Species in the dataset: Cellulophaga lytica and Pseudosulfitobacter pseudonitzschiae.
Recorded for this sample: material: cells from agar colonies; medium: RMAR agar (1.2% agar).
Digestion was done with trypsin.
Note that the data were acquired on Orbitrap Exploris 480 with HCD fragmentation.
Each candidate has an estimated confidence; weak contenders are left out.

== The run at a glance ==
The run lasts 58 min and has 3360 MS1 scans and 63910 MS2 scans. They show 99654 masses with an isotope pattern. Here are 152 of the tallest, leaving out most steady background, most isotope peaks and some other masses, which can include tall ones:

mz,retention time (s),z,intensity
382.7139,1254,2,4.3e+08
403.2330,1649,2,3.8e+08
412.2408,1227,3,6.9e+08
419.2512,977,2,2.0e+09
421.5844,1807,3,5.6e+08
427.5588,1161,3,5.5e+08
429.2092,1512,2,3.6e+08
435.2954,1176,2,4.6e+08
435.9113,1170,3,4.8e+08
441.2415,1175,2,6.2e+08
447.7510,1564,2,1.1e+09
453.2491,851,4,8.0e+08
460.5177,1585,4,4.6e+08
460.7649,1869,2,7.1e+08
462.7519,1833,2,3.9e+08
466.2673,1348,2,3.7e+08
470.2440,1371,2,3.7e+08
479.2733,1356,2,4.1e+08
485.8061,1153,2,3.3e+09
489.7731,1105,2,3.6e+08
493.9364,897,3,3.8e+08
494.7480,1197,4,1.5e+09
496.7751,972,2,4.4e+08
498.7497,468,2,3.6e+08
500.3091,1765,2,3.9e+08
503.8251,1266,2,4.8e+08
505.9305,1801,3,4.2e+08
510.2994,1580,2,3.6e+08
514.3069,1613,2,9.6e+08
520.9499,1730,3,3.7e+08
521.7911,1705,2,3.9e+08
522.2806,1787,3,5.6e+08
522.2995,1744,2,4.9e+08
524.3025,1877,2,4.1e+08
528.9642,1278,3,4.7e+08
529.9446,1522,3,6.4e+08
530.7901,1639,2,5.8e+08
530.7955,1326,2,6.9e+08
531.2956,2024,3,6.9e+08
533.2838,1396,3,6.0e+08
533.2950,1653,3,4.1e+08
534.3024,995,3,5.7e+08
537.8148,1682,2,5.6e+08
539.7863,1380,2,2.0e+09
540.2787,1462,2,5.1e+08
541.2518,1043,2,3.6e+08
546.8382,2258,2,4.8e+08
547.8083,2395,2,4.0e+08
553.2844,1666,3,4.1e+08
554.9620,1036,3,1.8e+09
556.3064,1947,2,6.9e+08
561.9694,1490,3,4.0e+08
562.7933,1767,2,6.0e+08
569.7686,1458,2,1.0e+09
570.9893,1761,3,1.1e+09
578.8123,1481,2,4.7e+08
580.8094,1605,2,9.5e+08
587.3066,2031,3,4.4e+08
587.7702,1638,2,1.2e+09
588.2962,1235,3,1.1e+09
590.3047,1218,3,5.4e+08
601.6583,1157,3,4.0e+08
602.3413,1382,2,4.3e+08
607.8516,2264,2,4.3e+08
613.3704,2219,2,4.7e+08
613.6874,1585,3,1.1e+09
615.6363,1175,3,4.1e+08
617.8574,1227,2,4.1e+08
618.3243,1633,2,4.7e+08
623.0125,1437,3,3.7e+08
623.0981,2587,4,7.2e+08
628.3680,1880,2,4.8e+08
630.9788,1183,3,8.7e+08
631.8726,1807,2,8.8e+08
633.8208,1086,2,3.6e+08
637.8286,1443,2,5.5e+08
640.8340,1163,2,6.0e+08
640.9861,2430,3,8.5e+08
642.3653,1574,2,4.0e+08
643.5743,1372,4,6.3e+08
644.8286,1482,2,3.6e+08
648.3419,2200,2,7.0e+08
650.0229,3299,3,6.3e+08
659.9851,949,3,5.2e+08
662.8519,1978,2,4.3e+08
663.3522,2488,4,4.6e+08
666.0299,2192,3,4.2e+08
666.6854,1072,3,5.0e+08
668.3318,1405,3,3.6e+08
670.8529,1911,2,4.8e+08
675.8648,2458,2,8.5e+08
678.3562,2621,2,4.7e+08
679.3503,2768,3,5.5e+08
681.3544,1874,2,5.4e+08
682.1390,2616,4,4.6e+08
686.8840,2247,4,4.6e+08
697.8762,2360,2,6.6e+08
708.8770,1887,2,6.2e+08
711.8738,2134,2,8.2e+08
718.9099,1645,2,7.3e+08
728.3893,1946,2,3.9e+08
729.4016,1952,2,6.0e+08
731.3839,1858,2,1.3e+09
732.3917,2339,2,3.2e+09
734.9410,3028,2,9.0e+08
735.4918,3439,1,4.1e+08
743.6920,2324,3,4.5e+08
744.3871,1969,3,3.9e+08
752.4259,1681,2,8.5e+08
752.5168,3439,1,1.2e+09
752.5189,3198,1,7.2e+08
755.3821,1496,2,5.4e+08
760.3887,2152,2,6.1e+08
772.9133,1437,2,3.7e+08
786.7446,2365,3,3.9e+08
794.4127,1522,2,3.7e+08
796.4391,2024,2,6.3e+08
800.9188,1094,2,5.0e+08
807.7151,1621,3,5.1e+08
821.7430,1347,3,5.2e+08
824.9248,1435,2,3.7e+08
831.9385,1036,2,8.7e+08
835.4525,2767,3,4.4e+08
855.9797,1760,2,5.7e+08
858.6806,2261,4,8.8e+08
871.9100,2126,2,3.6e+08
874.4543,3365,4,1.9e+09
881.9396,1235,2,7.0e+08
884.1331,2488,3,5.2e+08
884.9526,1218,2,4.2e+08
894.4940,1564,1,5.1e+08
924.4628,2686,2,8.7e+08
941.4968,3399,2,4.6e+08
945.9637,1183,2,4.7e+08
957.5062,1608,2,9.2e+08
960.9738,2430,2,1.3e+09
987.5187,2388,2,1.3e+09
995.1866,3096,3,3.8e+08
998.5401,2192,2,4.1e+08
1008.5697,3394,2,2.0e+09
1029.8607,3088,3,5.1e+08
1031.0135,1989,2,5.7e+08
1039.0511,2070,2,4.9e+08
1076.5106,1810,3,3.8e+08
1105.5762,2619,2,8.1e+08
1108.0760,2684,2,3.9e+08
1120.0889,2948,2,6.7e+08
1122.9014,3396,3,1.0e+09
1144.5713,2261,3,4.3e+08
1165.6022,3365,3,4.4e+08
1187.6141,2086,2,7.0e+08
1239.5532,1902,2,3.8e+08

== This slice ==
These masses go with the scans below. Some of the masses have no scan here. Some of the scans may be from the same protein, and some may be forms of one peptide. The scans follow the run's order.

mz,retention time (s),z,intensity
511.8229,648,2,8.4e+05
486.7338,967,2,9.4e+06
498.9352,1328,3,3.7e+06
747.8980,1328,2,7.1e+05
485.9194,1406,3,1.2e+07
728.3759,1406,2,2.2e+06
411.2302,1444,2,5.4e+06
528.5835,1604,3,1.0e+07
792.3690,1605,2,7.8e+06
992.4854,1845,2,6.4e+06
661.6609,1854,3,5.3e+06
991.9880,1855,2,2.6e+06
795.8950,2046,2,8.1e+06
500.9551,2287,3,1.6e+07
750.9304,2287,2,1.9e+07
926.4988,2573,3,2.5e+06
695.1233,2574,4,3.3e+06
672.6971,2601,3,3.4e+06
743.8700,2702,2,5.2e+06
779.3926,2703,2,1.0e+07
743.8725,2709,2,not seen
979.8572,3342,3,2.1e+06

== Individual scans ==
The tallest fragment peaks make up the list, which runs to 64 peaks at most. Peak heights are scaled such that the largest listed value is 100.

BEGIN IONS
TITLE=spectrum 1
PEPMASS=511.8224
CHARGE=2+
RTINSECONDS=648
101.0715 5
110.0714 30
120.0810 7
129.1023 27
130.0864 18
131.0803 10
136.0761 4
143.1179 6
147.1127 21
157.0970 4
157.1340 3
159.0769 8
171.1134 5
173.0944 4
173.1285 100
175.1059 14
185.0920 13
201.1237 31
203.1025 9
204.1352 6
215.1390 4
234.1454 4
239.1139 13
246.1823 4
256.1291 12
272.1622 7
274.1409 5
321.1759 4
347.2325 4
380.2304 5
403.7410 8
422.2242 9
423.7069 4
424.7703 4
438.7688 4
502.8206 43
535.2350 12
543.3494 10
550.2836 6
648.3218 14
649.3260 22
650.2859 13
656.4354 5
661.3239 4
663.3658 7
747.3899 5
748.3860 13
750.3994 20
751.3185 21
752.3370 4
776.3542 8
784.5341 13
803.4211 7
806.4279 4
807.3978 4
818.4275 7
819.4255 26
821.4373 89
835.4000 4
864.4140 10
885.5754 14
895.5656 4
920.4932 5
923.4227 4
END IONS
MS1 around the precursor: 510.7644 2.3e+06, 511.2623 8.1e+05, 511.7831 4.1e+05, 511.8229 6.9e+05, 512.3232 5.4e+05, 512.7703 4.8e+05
Matches: {"HTKLPVTVK": "high, 99%"}
Labelled peaks: parent-H2O++ at 502.8206 | H immonium at 110.0714 | y1-H2O at 129.1023 | y1 at 147.1127 | y1-NH3 at 130.0864 | y8 at 885.5754 | b2 at 239.1139 | y7 at 784.5341 | y5 at 543.3494 | y6 at 656.4354 | b7-H2O++ at 380.2304 | y2 at 246.1823 | y4-NH3++ at 215.1390 | b8++ at 438.7688 | y3 at 347.2325
Probably mixed in: TVASLQTSSK (2+), giving b2 at 201.1237 | y2 at 234.1454 | b3 at 272.1622 | y3 at 321.1759 | y4 at 422.2242 | y5 at 550.2836 | y6 at 663.3658 | y7 at 750.3994 | y8 at 821.4373

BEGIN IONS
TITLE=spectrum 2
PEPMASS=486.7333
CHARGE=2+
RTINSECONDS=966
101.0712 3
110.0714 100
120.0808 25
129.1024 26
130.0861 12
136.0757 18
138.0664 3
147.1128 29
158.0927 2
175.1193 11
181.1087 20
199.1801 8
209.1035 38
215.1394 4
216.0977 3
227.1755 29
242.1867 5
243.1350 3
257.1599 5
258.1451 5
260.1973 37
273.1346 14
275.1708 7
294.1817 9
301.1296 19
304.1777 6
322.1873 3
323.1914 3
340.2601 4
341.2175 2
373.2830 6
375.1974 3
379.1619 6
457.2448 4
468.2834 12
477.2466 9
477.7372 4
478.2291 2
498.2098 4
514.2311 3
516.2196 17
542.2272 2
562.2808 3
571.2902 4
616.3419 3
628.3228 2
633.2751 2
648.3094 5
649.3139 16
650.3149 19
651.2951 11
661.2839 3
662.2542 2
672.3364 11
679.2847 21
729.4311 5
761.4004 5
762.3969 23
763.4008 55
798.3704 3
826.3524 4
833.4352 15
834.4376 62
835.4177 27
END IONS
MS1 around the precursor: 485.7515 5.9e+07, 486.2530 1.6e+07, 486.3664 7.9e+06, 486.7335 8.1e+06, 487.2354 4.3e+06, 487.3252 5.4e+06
Matches: {"HYTNYFK": "high, 99%"}
Labelled peaks: H immonium at 110.0714 | y1 at 147.1128 | y1-H2O at 129.1024 | F immonium at 120.0808 | b5 at 679.2847 | b2 at 301.1296 | Y immonium at 136.0757 | b4 at 516.2196 | a2 at 273.1346 | y1-NH3 at 130.0861 | y5 at 672.3364 | y2 at 294.1817 | internal YTN at 379.1619 | y3 at 457.2448 | b4-H2O at 498.2098 | b6 at 826.3524 | y4 at 571.2902 | internal YTNY at 542.2272 | b5-NH3 at 662.2542

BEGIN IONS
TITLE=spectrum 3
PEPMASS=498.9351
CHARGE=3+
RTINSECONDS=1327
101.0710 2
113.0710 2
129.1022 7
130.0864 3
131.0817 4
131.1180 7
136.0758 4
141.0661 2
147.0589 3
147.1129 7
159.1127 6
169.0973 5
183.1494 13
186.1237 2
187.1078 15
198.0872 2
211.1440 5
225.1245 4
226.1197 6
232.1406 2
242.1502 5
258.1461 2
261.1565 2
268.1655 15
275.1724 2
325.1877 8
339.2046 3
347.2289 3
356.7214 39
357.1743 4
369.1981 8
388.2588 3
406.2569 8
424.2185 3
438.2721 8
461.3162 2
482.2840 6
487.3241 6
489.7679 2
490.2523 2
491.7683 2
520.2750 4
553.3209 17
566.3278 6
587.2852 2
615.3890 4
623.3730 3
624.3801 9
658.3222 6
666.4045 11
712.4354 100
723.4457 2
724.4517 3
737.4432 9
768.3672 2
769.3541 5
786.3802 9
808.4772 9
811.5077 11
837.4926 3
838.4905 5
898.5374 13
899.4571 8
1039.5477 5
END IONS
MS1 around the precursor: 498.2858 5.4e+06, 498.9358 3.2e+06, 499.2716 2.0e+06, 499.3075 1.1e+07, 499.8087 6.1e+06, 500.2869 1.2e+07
Matches: {"LQDVGC[+71.0371]AAIAIHGR": "fairly high, 90%"}
Labelled peaks: y5 at 553.3209 | y6 at 666.4045 | y8 at 808.4772 | y7 at 737.4432 | y3 at 369.1981 | y4 at 482.2840 | b2 at 242.1502 | y10 at 1039.5477 | y10++ at 520.2750 | b2-NH3 at 225.1245 | b3 at 357.1743 | y2 at 232.1406 | Q immonium at 101.0710 | y9++ at 491.7683
Probably mixed in: VSVPQVIQK (2+), giving y1 at 147.1129 | b2 at 187.1078 | y2 at 275.1724 | y3 at 388.2588 | y4 at 487.3241 | y6 at 712.4354 | b7 at 723.4457 | y7 at 811.5077 | y8 at 898.5374

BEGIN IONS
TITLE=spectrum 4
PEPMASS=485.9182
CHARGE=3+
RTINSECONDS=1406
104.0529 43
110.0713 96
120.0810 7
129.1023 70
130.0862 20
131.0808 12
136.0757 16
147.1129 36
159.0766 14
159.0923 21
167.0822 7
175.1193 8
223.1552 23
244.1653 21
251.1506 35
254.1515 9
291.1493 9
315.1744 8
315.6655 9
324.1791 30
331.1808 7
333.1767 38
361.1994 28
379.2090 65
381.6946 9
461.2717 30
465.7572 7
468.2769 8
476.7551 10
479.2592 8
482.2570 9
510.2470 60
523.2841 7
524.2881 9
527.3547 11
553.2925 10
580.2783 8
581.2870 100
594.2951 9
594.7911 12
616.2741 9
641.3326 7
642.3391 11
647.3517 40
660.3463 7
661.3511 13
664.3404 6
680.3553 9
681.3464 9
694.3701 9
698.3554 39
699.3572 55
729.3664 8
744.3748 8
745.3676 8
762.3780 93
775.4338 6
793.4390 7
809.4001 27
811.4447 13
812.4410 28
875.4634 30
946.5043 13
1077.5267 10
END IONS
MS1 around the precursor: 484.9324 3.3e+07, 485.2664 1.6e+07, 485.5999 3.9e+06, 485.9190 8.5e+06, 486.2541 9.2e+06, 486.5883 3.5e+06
Matches: {"HLQMAIDWKGEK": "high, 99%"}
Labelled peaks: b5 at 581.2870 | H immonium at 110.0713 | y6 at 762.3780 | y1-H2O at 129.1023 | b3 at 379.2090 | b4 at 510.2470 | M immonium at 104.0529 | y5 at 647.3517 | y3 at 333.1767 | y1 at 147.1129 | b2 at 251.1506 | y4 at 461.2717 | y5++ at 324.1791 | y7 at 875.4634 | b3-H2O at 361.1994 | b7 at 809.4001 | a2 at 223.1552 | W immonium at 159.0923 | y1-NH3 at 130.0862 | y8 at 946.5043 | y10-NH3++ at 594.7911 | a5 at 553.2925 | b6 at 694.3701 | a4 at 482.2570 | y10-H2O++ at 594.2951 | y6++ at 381.6946 | b5++ at 291.1493 | y5-NH3++ at 315.6655 | y5-H2O++ at 315.1744 | y6-H2O at 744.3748

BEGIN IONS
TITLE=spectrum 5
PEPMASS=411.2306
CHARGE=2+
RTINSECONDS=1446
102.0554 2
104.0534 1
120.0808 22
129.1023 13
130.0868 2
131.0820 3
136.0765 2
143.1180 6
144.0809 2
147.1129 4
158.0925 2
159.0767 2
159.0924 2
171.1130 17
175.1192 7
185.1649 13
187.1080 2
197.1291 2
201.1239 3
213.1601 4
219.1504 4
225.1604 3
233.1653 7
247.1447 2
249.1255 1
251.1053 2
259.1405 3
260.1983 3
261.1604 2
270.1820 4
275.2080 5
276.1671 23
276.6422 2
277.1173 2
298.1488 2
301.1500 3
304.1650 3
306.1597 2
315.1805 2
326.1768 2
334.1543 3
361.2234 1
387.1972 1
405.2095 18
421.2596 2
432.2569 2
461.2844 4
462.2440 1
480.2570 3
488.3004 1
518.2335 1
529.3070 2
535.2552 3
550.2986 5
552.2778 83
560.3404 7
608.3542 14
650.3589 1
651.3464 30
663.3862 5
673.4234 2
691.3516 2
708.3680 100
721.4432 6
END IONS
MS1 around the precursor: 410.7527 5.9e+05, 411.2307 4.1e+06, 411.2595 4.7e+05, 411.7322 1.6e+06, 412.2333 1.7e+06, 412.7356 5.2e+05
Matches: {"LGVFETR": "high, 99%"}
Labelled peaks: y6 at 708.3680 | y4 at 552.2778 | y5 at 651.3464 | y2 at 276.1671 | F immonium at 120.0808 | y3 at 405.2095 | b2 at 171.1130 | y1 at 175.1192 | a2 at 143.1180 | b3 at 270.1820 | internal VF-CO at 219.1504 | y2-NH3 at 259.1405 | y4-NH3 at 535.2552 | internal GVF at 304.1650 | internal VF at 247.1447 | y5++ at 326.1768 | internal FE at 277.1173 | y4++ at 276.6422 | y1-NH3 at 158.0925 | E immonium at 102.0554 | internal FE-CO at 249.1255 | y3-H2O at 387.1972

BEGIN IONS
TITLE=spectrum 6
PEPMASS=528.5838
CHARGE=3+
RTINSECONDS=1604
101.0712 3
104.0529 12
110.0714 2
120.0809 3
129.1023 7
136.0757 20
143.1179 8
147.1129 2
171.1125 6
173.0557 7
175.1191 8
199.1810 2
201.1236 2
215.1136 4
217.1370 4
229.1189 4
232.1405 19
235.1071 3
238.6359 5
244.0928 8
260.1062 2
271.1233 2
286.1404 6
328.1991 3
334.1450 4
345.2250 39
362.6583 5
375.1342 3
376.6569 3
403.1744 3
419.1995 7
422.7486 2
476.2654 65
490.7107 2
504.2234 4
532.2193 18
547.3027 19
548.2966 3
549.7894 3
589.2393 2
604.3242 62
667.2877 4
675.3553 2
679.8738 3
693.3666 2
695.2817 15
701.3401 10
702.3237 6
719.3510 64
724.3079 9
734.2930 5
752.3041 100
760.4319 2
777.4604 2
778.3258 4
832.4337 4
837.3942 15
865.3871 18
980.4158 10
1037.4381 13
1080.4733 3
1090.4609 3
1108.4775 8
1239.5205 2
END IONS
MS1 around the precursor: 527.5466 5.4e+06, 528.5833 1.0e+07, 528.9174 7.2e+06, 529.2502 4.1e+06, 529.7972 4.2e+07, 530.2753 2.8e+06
Matches: {"MRDEYGLDGAMIGR": "high, 99%"}
Labelled peaks: b6 at 752.3041 | y4 at 476.2654 | y7 at 719.3510 | y6 at 604.3242 | y3 at 345.2250 | Y immonium at 136.0757 | y5 at 547.3027 | y2 at 232.1405 | b7 at 865.3871 | b4 at 532.2193 | b5 at 695.2817 | a7 at 837.3942 | b9 at 1037.4381 | M immonium at 104.0529 | b8 at 980.4158 | y7-H2O at 701.3401 | a6 at 724.3079 | internal GL-CO at 143.1179 | internal DGA at 244.0928 | b10 at 1108.4775 | y1 at 175.1191 | internal DG at 173.0557 | internal GL at 171.1125 | y7-NH3 at 702.3237 | internal GLD at 286.1404 | y4++ at 238.6359 | b6-H2O at 734.2930 | internal LD at 229.1189 | y2-NH3 at 215.1136 | a5 at 667.2877 | y8 at 832.4337 | a4 at 504.2234 | y3-NH3 at 328.1991 | a10 at 1080.4733 | b3 at 403.1744 | b10-H2O at 1090.4609 | b6++ at 376.6569 | internal DGAM at 375.1342 | b8++ at 490.7107 | internal LD-CO at 201.1236 | internal GAM at 260.1062 | b2-NH3 at 271.1233 | b11 at 1239.5205

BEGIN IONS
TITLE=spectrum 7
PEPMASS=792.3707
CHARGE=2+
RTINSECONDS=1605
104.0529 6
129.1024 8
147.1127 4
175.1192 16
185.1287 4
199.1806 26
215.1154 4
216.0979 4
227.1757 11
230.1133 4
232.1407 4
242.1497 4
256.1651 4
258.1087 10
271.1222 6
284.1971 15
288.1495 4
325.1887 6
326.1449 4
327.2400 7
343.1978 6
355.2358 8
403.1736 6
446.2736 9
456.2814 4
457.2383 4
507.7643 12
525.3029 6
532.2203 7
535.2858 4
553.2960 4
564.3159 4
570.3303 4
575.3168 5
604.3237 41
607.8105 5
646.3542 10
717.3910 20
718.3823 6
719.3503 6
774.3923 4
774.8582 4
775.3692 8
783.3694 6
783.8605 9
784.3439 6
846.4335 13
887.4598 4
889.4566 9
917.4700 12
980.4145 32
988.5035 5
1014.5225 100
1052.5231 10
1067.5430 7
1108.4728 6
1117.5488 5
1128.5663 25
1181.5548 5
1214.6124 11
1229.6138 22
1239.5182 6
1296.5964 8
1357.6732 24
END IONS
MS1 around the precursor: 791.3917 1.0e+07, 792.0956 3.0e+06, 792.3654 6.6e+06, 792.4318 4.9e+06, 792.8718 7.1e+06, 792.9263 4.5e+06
The same neutral mass as scan 6, at another charge and at about the same time. Recurring here: that scan's b4, b8, b10, b11, y1, y2, y6 and y7.
Matches: {"MRDEYGLDGAMIGR": "high, 99%"}
Labelled peaks: y6 at 604.3237 | b8 at 980.4145 | y1 at 175.1192 | y10 at 1052.5231 | y9 at 889.4566 | parent-NH3++ at 783.8605 | y12 at 1296.5964 | b4 at 532.2203 | y7 at 719.3503 | b2-NH3 at 271.1222 | b11 at 1239.5182 | M immonium at 104.0529 | b3 at 403.1736 | parent-H2O++ at 783.3694 | b10 at 1108.4728 | y11 at 1181.5548 | y2 at 232.1407 | y2-NH3 at 215.1154 | b2 at 288.1495

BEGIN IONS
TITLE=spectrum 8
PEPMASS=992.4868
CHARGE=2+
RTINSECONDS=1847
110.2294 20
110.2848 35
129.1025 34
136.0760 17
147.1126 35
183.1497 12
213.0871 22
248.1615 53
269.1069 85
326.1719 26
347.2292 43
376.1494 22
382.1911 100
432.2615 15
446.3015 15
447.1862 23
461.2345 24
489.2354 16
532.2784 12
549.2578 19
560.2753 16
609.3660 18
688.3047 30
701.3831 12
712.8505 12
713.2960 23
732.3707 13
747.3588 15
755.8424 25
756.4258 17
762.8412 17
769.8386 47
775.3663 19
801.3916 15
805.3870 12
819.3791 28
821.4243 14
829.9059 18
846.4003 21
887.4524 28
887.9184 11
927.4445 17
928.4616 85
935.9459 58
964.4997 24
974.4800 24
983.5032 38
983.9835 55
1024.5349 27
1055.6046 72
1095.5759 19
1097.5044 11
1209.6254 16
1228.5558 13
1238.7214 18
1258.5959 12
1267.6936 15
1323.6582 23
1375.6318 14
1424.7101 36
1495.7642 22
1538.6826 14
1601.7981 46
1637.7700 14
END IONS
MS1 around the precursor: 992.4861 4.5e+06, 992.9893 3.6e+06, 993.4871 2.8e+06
Matches: {"MHIPVFGNGDVDSPEAAVK isolated at M+1": "low, 60%"}
Labelled peaks: b3 at 382.1911 | b2 at 269.1069 | y16 at 1601.7981 | y1 at 147.1126 | y1-H2O at 129.1025 | b4-H2O at 461.2345 | y16++ at 801.3916 | y13 at 1258.5959 | y7 at 701.3831

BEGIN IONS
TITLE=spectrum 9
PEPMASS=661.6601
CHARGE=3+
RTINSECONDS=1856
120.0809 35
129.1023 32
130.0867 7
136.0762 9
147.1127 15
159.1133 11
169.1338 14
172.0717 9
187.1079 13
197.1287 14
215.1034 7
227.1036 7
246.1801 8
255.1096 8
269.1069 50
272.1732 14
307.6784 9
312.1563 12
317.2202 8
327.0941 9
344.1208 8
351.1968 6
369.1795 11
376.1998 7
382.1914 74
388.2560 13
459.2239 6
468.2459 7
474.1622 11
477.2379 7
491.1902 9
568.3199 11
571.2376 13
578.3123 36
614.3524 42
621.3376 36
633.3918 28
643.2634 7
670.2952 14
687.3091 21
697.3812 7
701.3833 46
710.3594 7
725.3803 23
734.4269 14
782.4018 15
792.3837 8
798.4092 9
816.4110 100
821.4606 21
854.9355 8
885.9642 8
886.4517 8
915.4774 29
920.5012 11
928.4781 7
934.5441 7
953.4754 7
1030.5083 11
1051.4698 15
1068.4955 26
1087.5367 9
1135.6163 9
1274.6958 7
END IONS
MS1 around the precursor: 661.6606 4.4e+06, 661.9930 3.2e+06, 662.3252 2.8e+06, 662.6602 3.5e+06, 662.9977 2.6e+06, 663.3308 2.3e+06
Matches: {"MHIPVFGNGDVDSPEAAVK": "high, 99%"}
Labelled peaks: y8 at 816.4110 | b3 at 382.1914 | b2 at 269.1069 | y7 at 701.3833 | y6 at 614.3524 | b5 at 578.3123 | F immonium at 120.0809 | y1-H2O at 129.1023 | y9 at 915.4774 | b10 at 1068.4955 | b6 at 725.3803 | y1 at 147.1127 | b7 at 782.4018 | b10-NH3 at 1051.4698 | internal PV at 197.1287 | internal PV-CO at 169.1338 | y4 at 388.2560 | internal DV-CO at 187.1079 | y10 at 1030.5083 | internal PEAA at 369.1795 | y3++ at 159.1133 | internal GN at 172.0717 | y6++ at 307.6784 | y11 at 1087.5367 | y8-H2O at 798.4092 | internal GNGD at 344.1208 | y3 at 317.2202 | y16-H2O++ at 792.3837 | y2 at 246.1801 | y1-NH3 at 130.0867 | internal DV at 215.1034 | b9 at 953.4754 | internal PE at 227.1036 | internal PEAAV at 468.2459 | b9++ at 477.2379 | y7++ at 351.1968

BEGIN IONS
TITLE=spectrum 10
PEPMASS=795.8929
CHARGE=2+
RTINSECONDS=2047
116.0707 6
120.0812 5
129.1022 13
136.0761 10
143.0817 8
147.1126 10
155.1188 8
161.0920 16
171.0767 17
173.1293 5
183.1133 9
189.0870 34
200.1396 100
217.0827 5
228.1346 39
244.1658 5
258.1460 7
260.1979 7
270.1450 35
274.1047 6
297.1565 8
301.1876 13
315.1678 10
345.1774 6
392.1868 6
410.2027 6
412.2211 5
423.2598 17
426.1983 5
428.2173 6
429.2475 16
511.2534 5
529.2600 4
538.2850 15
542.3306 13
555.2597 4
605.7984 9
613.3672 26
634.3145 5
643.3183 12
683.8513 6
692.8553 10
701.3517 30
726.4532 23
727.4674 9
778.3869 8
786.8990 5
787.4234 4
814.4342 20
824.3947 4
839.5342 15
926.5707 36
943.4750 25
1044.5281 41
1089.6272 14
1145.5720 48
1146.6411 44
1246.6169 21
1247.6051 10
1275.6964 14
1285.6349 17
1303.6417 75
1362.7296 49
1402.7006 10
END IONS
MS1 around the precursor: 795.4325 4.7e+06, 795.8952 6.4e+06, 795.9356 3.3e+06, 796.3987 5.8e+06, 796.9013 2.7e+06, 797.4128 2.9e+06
Matches: unknown
Part of the spectrum fits: NISEGYSLLAIQGPK (2+), giving y1 at 147.1126 | b2 at 228.1346 | y2 at 244.1658 | y3 at 301.1876 | b3 at 315.1678 | y4 at 429.2475 | y5 at 542.3306 | y6 at 613.3672 | y7 at 726.4532 | y8 at 839.5342 | y9 at 926.5707 | y10 at 1089.6272 | y12 at 1275.6964 | y13 at 1362.7296

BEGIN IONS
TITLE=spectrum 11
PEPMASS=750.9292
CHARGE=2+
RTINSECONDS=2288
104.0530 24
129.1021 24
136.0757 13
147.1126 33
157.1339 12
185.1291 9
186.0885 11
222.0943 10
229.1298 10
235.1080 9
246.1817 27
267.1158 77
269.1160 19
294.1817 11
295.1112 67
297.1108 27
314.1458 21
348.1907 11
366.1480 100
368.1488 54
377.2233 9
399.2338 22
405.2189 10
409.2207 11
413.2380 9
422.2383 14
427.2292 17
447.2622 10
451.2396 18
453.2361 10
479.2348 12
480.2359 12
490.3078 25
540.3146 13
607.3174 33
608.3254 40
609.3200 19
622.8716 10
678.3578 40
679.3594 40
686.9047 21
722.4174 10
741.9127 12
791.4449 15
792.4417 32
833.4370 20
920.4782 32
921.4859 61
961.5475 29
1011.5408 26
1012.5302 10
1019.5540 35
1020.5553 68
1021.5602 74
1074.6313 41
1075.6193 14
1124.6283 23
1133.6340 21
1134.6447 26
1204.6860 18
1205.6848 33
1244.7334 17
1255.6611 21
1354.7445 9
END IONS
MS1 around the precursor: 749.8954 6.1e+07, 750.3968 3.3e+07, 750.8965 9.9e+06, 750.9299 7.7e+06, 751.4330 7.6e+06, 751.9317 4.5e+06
Matches: {"GAGAGILKDIDLMVK": "high, 99%"}
Labelled peaks: y9 at 1074.6313 | y1 at 147.1126 | y8 at 961.5475 | y2 at 246.1817 | b11 at 1011.5408 | y4 at 490.3078 | M immonium at 104.0530 | y1-H2O at 129.1021 | b12 at 1124.6283 | a6 at 399.2338 | b13 at 1255.6611 | b5 at 314.1458 | y13++ at 686.9047 | y7 at 833.4370 | y11 at 1244.7334 | b6 at 427.2292 | b7 at 540.3146 | parent-H2O++ at 741.9127 | b3 at 186.0885 | b6-H2O at 409.2207 | y11++ at 622.8716 | y14++ at 722.4174 | y3 at 377.2233 | b14 at 1354.7445
Probably mixed in: MYAIVEIAGQQFK (2+), giving y2 at 294.1817 | b2 at 295.1112 | b3 at 366.1480 | y3 at 422.2383 | b4 at 479.2348 | y5 at 607.3174 | y6 at 678.3578 | y7 at 791.4449 | y9 at 1019.5540

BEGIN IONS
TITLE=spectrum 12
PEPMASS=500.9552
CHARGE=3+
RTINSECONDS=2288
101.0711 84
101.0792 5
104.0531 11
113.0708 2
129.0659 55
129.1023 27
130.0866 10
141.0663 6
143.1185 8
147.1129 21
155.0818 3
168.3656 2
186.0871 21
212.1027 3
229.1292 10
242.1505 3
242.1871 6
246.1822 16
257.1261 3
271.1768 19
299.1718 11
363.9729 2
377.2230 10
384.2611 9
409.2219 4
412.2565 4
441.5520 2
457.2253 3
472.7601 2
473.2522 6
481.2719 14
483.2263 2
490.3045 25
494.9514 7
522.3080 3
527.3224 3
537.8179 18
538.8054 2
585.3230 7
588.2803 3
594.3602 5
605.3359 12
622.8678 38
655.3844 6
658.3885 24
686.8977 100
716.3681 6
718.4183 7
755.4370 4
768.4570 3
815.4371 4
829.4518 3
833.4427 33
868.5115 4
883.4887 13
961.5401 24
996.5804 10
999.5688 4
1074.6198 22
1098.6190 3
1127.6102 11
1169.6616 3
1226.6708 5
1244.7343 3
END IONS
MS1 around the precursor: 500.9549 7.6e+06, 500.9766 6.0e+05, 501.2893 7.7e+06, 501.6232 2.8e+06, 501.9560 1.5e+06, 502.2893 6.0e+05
The same neutral mass as scan 11, in a different charge state and at about the same time. Recurring here: scan 11's y3, y4, y7, y8, y9, y11, y11++ and y13++.
Matches: {"GAGAGILKDIDLMVK": "high, 99%"}
Labelled peaks: y13++ at 686.8977 | a2 at 101.0711 | b2 at 129.0659 | y11++ at 622.8678 | y7 at 833.4427 | y1-H2O at 129.1023 | y4 at 490.3045 | y8 at 961.5401 | y12++ at 658.3885 | y9 at 1074.6198 | b3 at 186.0871 | y1 at 147.1129 | y9++ at 537.8179 | y2 at 246.1822 | y8++ at 481.2719 | y5 at 605.3359 | internal GAGI at 299.1718 | M immonium at 104.0531 | y1-NH3 at 130.0866 | a4 at 229.1292 | y3 at 377.2230 | y6 at 718.4183 | parent-H2O+++ at 494.9514 | internal LK at 242.1871 | y10++ at 594.3602 | y7-H2O at 815.4371 | b6-H2O at 409.2219 | internal AGI at 242.1505 | b7-H2O at 522.3080 | y11 at 1244.7343 | b4 at 257.1261 | y8-NH3++ at 472.7601

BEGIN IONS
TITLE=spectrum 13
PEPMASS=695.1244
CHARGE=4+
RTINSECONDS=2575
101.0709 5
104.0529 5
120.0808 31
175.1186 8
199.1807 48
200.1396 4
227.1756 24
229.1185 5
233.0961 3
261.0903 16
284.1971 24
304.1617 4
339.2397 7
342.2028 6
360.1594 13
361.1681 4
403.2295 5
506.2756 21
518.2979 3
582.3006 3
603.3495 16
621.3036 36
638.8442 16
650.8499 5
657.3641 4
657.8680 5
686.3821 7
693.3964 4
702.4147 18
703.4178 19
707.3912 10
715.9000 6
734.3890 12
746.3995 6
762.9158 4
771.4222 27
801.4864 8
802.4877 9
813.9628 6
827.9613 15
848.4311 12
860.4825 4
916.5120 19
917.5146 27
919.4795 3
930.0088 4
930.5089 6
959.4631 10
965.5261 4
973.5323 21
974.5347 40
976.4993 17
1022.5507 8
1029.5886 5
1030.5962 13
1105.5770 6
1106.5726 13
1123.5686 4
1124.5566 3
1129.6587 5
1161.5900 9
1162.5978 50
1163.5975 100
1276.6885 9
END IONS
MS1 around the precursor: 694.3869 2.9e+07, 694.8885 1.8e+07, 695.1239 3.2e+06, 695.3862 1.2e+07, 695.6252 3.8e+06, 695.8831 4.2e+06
Matches: {"LDIYEKERPVGIQIFGANLDSMLR": "high, 99%"}
Labelled peaks: y5 at 621.3036 | F immonium at 120.0808 | b13++ at 771.4222 | y4 at 506.2756 | b14++ at 827.9613 | y6 at 734.3890 | y7 at 848.4311 | b12++ at 707.3912 | y9-NH3 at 959.4631 | b18++ at 1022.5507 | y1 at 175.1186 | b3 at 342.2028 | b16++ isotope at 930.5089 | b2 at 229.1185 | Q immonium at 101.0709 | M immonium at 104.0529 | b11++ at 650.8499 | y10 at 1123.5686 | b16++ at 930.0088 | b17++ at 965.5261
Probably mixed in: ILGMGDVVSLVER (2+), giving b2 at 227.1756 | b3 at 284.1971 | y2 at 304.1617 | y3 at 403.2295 | y5 at 603.3495 | y6 at 702.4147 | y7 at 801.4864 | y8 at 916.5120 | y9 at 973.5323 | y11 at 1161.5900

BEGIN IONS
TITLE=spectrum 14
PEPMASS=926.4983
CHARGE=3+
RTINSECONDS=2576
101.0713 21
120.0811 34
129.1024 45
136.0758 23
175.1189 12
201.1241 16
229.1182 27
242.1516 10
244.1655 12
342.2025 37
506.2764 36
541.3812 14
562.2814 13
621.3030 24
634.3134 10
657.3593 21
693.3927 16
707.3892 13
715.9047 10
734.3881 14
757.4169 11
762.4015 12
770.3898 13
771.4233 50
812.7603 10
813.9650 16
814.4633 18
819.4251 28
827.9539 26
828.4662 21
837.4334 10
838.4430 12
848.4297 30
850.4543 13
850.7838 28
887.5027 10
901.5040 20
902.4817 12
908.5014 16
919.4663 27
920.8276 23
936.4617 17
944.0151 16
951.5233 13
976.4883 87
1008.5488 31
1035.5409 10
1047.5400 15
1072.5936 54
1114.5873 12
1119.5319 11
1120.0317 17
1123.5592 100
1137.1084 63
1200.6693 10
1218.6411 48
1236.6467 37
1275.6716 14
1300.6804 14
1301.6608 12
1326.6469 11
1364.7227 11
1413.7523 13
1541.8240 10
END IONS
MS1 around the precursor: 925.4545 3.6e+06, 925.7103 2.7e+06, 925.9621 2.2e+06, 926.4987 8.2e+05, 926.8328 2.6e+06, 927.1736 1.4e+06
The same neutral mass as scan 13, at another charge and at about the same time. Shared peaks include that scan's b13++, b14++, y1, y4, y5, y6, y7 and y10.
Matches: {"LDIYEKERPVGIQIFGANLDSMLR": "high, 99%"}
Labelled peaks: y10 at 1123.5592 | y9 at 976.4883 | y20++ at 1137.1084 | y19++ at 1072.5936 | b13++ at 771.4233 | y21++ at 1218.6411 | y11 at 1236.6467 | b3 at 342.2025 | y4 at 506.2764 | F immonium at 120.0811 | y18++ at 1008.5488 | y7 at 848.4297 | y22+++ isotope at 850.7838 | y8 at 919.4663 | b2 at 229.1182 | b14++ at 827.9539 | y5 at 621.3030 | Y immonium at 136.0758 | parent-NH3+++ at 920.8276 | Q immonium at 101.0713 | b15++ at 901.5040 | y17++ at 944.0151 | a2 at 201.1241 | b8 at 1047.5400 | b11 at 1300.6804 | y6 at 734.3881 | y10++ at 562.2814 | b12++ at 707.3892 | y22+++ at 850.4543 | y1 at 175.1189 | b6 at 762.4015 | b5 at 634.3134 | b13 at 1541.8240 | internal IQ at 242.1516 | y21+++ at 812.7603

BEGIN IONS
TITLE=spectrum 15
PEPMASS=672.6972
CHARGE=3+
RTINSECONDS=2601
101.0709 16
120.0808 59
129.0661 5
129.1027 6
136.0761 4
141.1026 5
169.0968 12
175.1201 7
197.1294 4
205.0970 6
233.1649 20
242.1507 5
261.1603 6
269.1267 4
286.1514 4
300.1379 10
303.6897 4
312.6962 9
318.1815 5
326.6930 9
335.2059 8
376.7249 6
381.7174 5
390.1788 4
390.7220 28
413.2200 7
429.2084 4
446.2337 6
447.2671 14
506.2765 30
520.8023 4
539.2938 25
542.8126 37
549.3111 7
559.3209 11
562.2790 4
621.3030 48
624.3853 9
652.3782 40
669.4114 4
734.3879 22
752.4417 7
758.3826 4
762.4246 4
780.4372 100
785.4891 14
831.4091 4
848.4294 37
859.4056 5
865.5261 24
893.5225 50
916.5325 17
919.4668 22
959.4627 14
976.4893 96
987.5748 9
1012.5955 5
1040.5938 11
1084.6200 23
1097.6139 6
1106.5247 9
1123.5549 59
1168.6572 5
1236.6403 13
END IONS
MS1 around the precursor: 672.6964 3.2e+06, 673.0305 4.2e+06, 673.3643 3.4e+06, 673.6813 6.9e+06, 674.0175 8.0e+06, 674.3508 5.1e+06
Against scan 13, the neutral mass is about 761.40 Da lighter. Shared peaks include scan 13's y1, y4, y5, y6, y7 and y10. Shifted by that mass, divided by the ion's charge: scan 13's b12++ to 326.6930 (b6++ here), b13++ to 390.7220 (b7++ here), b14++ to 447.2671 (b8++ here), b16++ to 549.3111 (b10++ here).
Matches: {"ERPVGIQIFGANLDSMLR": "high, 99%"}
Labelled peaks: b7 at 780.4372 | y9 at 976.4893 | F immonium at 120.0808 | y10 at 1123.5549 | b8 at 893.5225 | y5 at 621.3030 | b6 at 652.3782 | y7 at 848.4294 | y4 at 506.2765 | b7++ at 390.7220 | b5 at 539.2938 | a8 at 865.5261 | y8 at 919.4668 | y6 at 734.3879 | Q immonium at 101.0709 | b8++ at 447.2671 | y9-NH3 at 959.4627 | y11 at 1236.6403 | b9 at 1040.5938 | y10-NH3 at 1106.5247 | b6++ at 326.6930 | a6 at 624.3853 | y1 at 175.1201 | b10++ at 549.3111 | a7 at 752.4417 | b10 at 1097.6139 | internal FG at 205.0970 | a9 at 1012.5955 | b6-NH3++ at 318.1815 | b7-H2O++ at 381.7174 | internal IQ at 242.1507 | b11 at 1168.6572 | internal GA at 129.0661 | internal PV at 197.1294 | y7-NH3 at 831.4091 | b2-NH3 at 269.1267 | y10++ at 562.2790 | b9++ at 520.8023 | b2 at 286.1514 | internal FGAN at 390.1788 | b7-H2O at 762.4246
Probably mixed in: FLPAMILLQNGK (2+), giving b2 at 261.1603 | y4 at 446.2337 | y5 at 559.3209 | y7 at 785.4891 | y8 at 916.5325 | y10 at 1084.6200

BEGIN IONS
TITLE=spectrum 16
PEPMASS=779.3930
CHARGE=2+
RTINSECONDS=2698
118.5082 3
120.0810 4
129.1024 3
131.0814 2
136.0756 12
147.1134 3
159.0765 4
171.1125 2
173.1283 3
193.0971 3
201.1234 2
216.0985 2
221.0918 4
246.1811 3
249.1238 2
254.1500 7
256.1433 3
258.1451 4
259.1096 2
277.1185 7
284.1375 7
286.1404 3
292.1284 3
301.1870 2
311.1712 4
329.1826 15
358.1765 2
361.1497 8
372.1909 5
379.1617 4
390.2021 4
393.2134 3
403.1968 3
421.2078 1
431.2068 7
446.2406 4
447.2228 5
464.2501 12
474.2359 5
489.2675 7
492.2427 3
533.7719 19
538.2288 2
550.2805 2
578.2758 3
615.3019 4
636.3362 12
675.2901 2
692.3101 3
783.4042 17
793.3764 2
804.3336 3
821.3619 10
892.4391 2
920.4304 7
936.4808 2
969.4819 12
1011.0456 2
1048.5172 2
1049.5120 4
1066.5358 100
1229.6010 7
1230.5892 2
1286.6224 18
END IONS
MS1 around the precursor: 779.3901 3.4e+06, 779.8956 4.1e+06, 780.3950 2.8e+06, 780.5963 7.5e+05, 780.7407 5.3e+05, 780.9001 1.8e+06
Matches: {"ASIGYPWFFNEVK": "high, 99%"}
Labelled peaks: y8 at 1066.5358 | y8++ at 533.7719 | y10 at 1286.6224 | y6 at 783.4042 | b4 at 329.1826 | Y immonium at 136.0756 | a5 at 464.2501 | y7 at 969.4819 | y5 at 636.3362 | internal PWFFNE at 821.3619 | internal PWF at 431.2068 | internal PW at 284.1375 | y4 at 489.2675 | b3-H2O at 254.1500 | y9 at 1229.6010 | b5-H2O at 474.2359 | internal SIG at 258.1451 | y8-NH3 at 1049.5120 | F immonium at 120.0810 | b2 at 159.0765 | y9++ at 615.3019 | b4-H2O at 311.1712 | internal GY at 221.0918 | internal GY-CO at 193.0971 | internal PW-CO at 256.1433 | b5 at 492.2427 | y1 at 147.1134 | y1-H2O at 129.1024 | internal SI-CO at 173.1283 | internal PWFF at 578.2758 | y2 at 246.1811 | internal IG at 171.1125 | a4 at 301.1870 | internal SI at 201.1234 | internal FFNE at 538.2288 | a2 at 131.0814 | y8-H2O at 1048.5172 | internal SIGY at 421.2078

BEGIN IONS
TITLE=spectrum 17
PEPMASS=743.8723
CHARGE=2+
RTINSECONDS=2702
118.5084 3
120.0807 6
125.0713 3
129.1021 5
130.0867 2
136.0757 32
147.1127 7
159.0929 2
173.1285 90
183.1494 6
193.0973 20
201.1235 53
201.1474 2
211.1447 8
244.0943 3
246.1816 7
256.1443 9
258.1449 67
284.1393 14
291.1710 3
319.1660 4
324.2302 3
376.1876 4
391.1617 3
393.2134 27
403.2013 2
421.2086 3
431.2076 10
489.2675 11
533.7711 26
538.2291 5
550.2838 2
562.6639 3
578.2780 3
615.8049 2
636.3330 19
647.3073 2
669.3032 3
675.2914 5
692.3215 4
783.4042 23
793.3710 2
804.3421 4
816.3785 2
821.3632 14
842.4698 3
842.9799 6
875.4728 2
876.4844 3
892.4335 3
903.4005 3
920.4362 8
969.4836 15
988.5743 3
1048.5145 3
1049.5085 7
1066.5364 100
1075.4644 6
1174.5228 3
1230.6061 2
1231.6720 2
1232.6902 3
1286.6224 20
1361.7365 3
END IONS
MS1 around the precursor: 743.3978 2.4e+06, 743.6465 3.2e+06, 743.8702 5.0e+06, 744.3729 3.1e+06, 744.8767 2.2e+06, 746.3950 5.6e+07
Relative to scan 16, the neutral mass is about 71.04 Da lighter. The two peak together, so the shorter may have broken off the longer in the ion source. Recurring here: scan 16's y2, y4, y5, y6, y7, y8, y8++ and y10. Shifted by that mass: scan 16's b4 to 258.1449 (b3 here), b5 to 421.2086 (b4 here).
Matches: {"SIGYPWFFNEVK": "high, 99%"}
Labelled peaks: y8 at 1066.5364 | a2 at 173.1285 | b3 at 258.1449 | b2 at 201.1235 | Y immonium at 136.0757 | a4 at 393.2134 | y8++ at 533.7711 | y6 at 783.4042 | y10 at 1286.6224 | y5 at 636.3330 | y7 at 969.4836 | internal PW at 284.1393 | internal PWFFNE at 821.3632 | y4 at 489.2675 | internal PWF at 431.2076 | internal PW-CO at 256.1443 | y1 at 147.1127 | y2 at 246.1816 | y8-NH3 at 1049.5085 | F immonium at 120.0807 | y1-H2O at 129.1021 | internal FFNE at 538.2291 | internal PWFFN at 692.3215 | b4 at 421.2086 | internal PWFF at 578.2780 | internal FNE at 391.1617 | internal NE at 244.0943 | y1-NH3 at 130.0867 | W immonium at 159.0929 | b4-H2O at 403.2013

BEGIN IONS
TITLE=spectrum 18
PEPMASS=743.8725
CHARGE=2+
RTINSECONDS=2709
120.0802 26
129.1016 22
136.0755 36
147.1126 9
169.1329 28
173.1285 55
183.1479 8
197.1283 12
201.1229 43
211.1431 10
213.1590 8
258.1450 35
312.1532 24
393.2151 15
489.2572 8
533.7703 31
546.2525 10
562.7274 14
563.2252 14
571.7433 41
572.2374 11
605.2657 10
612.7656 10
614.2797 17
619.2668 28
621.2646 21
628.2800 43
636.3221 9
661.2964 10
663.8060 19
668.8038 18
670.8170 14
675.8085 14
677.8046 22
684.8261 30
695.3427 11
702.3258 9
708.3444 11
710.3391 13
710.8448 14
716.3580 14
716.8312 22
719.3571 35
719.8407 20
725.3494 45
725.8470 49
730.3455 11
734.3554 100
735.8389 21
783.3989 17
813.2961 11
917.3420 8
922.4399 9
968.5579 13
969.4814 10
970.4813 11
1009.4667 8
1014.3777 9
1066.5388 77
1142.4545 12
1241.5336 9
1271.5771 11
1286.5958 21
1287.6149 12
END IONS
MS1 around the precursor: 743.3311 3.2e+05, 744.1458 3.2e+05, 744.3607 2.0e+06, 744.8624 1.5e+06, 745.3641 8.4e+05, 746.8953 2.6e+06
The same precursor as scan 17 and at about the same time. Shared peaks include scan 17's b3, y1, y4, y6, y7, y8, y8++ and y10.
Matches: {"SIGYPWFFNEVK": "high, 99%"}
Labelled peaks: y8 at 1066.5388 | a2 at 173.1285 | b2 at 201.1229 | Y immonium at 136.0755 | b3 at 258.1450 | y8++ at 533.7703 | F immonium at 120.0802 | y1-H2O at 129.1016 | y10 at 1286.5958 | y6 at 783.3989 | y7 isotope at 970.4813 | y7 at 969.4814 | y1 at 147.1126 | y4 at 489.2572

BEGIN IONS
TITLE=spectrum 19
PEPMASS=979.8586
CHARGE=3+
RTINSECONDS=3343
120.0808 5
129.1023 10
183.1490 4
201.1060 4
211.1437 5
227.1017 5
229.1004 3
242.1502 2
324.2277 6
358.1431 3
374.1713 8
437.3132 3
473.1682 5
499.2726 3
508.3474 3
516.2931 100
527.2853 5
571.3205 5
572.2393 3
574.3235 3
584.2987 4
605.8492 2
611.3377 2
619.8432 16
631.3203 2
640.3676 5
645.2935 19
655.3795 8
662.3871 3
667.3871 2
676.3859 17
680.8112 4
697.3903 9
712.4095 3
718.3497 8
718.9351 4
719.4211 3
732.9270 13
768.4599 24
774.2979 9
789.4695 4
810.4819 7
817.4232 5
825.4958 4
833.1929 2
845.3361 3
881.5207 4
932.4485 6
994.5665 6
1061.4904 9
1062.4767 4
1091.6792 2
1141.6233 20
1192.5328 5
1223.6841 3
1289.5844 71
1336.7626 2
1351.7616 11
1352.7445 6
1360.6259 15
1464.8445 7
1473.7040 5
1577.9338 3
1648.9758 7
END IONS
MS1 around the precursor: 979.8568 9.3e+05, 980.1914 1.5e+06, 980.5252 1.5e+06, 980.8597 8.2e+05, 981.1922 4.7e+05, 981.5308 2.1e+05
Matches: {"KIGDIQLPEFPLLLAPMEDVSDPPFR": "high, 99%"}
Labelled peaks: y4 at 516.2931 | y11 at 1289.5844 | b7 at 768.4599 | b10 at 1141.6233 | y11++ at 645.2935 | b12++ at 676.3859 | b11++ at 619.8432 | y12 at 1360.6259 | b13++ at 732.9270 | b12 at 1351.7616 | internal PEFPLL at 697.3903 | y9 at 1061.4904 | y6 at 718.3497 | b6 at 655.3795 | internal PEF at 374.1713 | b13 at 1464.8445 | b15 at 1648.9758 | b9 at 994.5665 | y8 at 932.4485 | internal PLL at 324.2277 | b10++ at 571.3205 | y7 at 817.4232 | internal PE at 227.1017 | internal PMED at 473.1682 | internal LP at 211.1437 | y13 at 1473.7040 | y10 at 1192.5328 | F immonium at 120.0808 | y12++ at 680.8112 | internal PM-CO at 201.1060 | internal LP-CO at 183.1490 | b14++ at 789.4695 | internal PMEDV at 572.2393 | internal PM at 229.1004 | internal PME at 358.1431 | b14 at 1577.9338 | internal PLLLA at 508.3474 | internal PLLL at 437.3132 | y5 at 631.3203 | internal IQ at 242.1502

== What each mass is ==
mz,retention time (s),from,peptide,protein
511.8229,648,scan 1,HTKLPVTVK,tRNA-dihydrouridine synthase (F0RGU2)
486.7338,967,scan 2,HYTNYFK,tRNA-dihydrouridine synthase (F0RGU2)
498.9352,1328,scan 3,LQDVGC[+71.0371]AAIAIHGR,tRNA-dihydrouridine synthase (F0RGU2)
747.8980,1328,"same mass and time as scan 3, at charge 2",LQDVGC[+71.0371]AAIAIHGR,tRNA-dihydrouridine synthase (F0RGU2)
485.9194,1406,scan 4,HLQMAIDWKGEK,tRNA-dihydrouridine synthase (F0RGU2)
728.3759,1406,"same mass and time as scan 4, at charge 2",HLQMAIDWKGEK,tRNA-dihydrouridine synthase (F0RGU2)
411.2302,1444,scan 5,LGVFETR,tRNA-dihydrouridine synthase (F0RGU2)
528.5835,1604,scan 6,MRDEYGLDGAMIGR,tRNA-dihydrouridine synthase (F0RGU2)
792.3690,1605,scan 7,MRDEYGLDGAMIGR,tRNA-dihydrouridine synthase (F0RGU2)
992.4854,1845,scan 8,MHIPVFGNGDVDSPEAAVK isolated at M+1 (uncertain),"tRNA-dihydrouridine synthase (F0RGU2), if the peptide is right"
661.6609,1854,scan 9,MHIPVFGNGDVDSPEAAVK,tRNA-dihydrouridine synthase (F0RGU2)
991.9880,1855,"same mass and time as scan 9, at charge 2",MHIPVFGNGDVDSPEAAVK,tRNA-dihydrouridine synthase (F0RGU2)
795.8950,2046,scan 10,unlabelled,-
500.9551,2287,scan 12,GAGAGILKDIDLMVK,tRNA-dihydrouridine synthase (F0RGU2)
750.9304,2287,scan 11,GAGAGILKDIDLMVK,tRNA-dihydrouridine synthase (F0RGU2)
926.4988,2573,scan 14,LDIYEKERPVGIQIFGANLDSMLR,tRNA-dihydrouridine synthase (F0RGU2)
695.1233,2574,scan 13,LDIYEKERPVGIQIFGANLDSMLR,tRNA-dihydrouridine synthase (F0RGU2)
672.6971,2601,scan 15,ERPVGIQIFGANLDSMLR,tRNA-dihydrouridine synthase (F0RGU2)
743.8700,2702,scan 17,SIGYPWFFNEVK,tRNA-dihydrouridine synthase (F0RGU2)
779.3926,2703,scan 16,ASIGYPWFFNEVK,tRNA-dihydrouridine synthase (F0RGU2)
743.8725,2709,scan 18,SIGYPWFFNEVK,tRNA-dihydrouridine synthase (F0RGU2)
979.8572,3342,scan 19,KIGDIQLPEFPLLLAPMEDVSDPPFR,tRNA-dihydrouridine synthase (F0RGU2)

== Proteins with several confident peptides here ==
- Scans 1, 2, 3, 4, 5, 6, 7, 9, 11, 12, 13, 14, 15, 16, 17, 18 and 19: 13 peptides of tRNA-dihydrouridine synthase (Celly_1293, F0RGU2). These scans cover residues 3-28, 60-83, 111-125, 133-141, 160-173, 197-242, 266-284 and 286-292 of its 330 residues. Scan 8 may belong here too.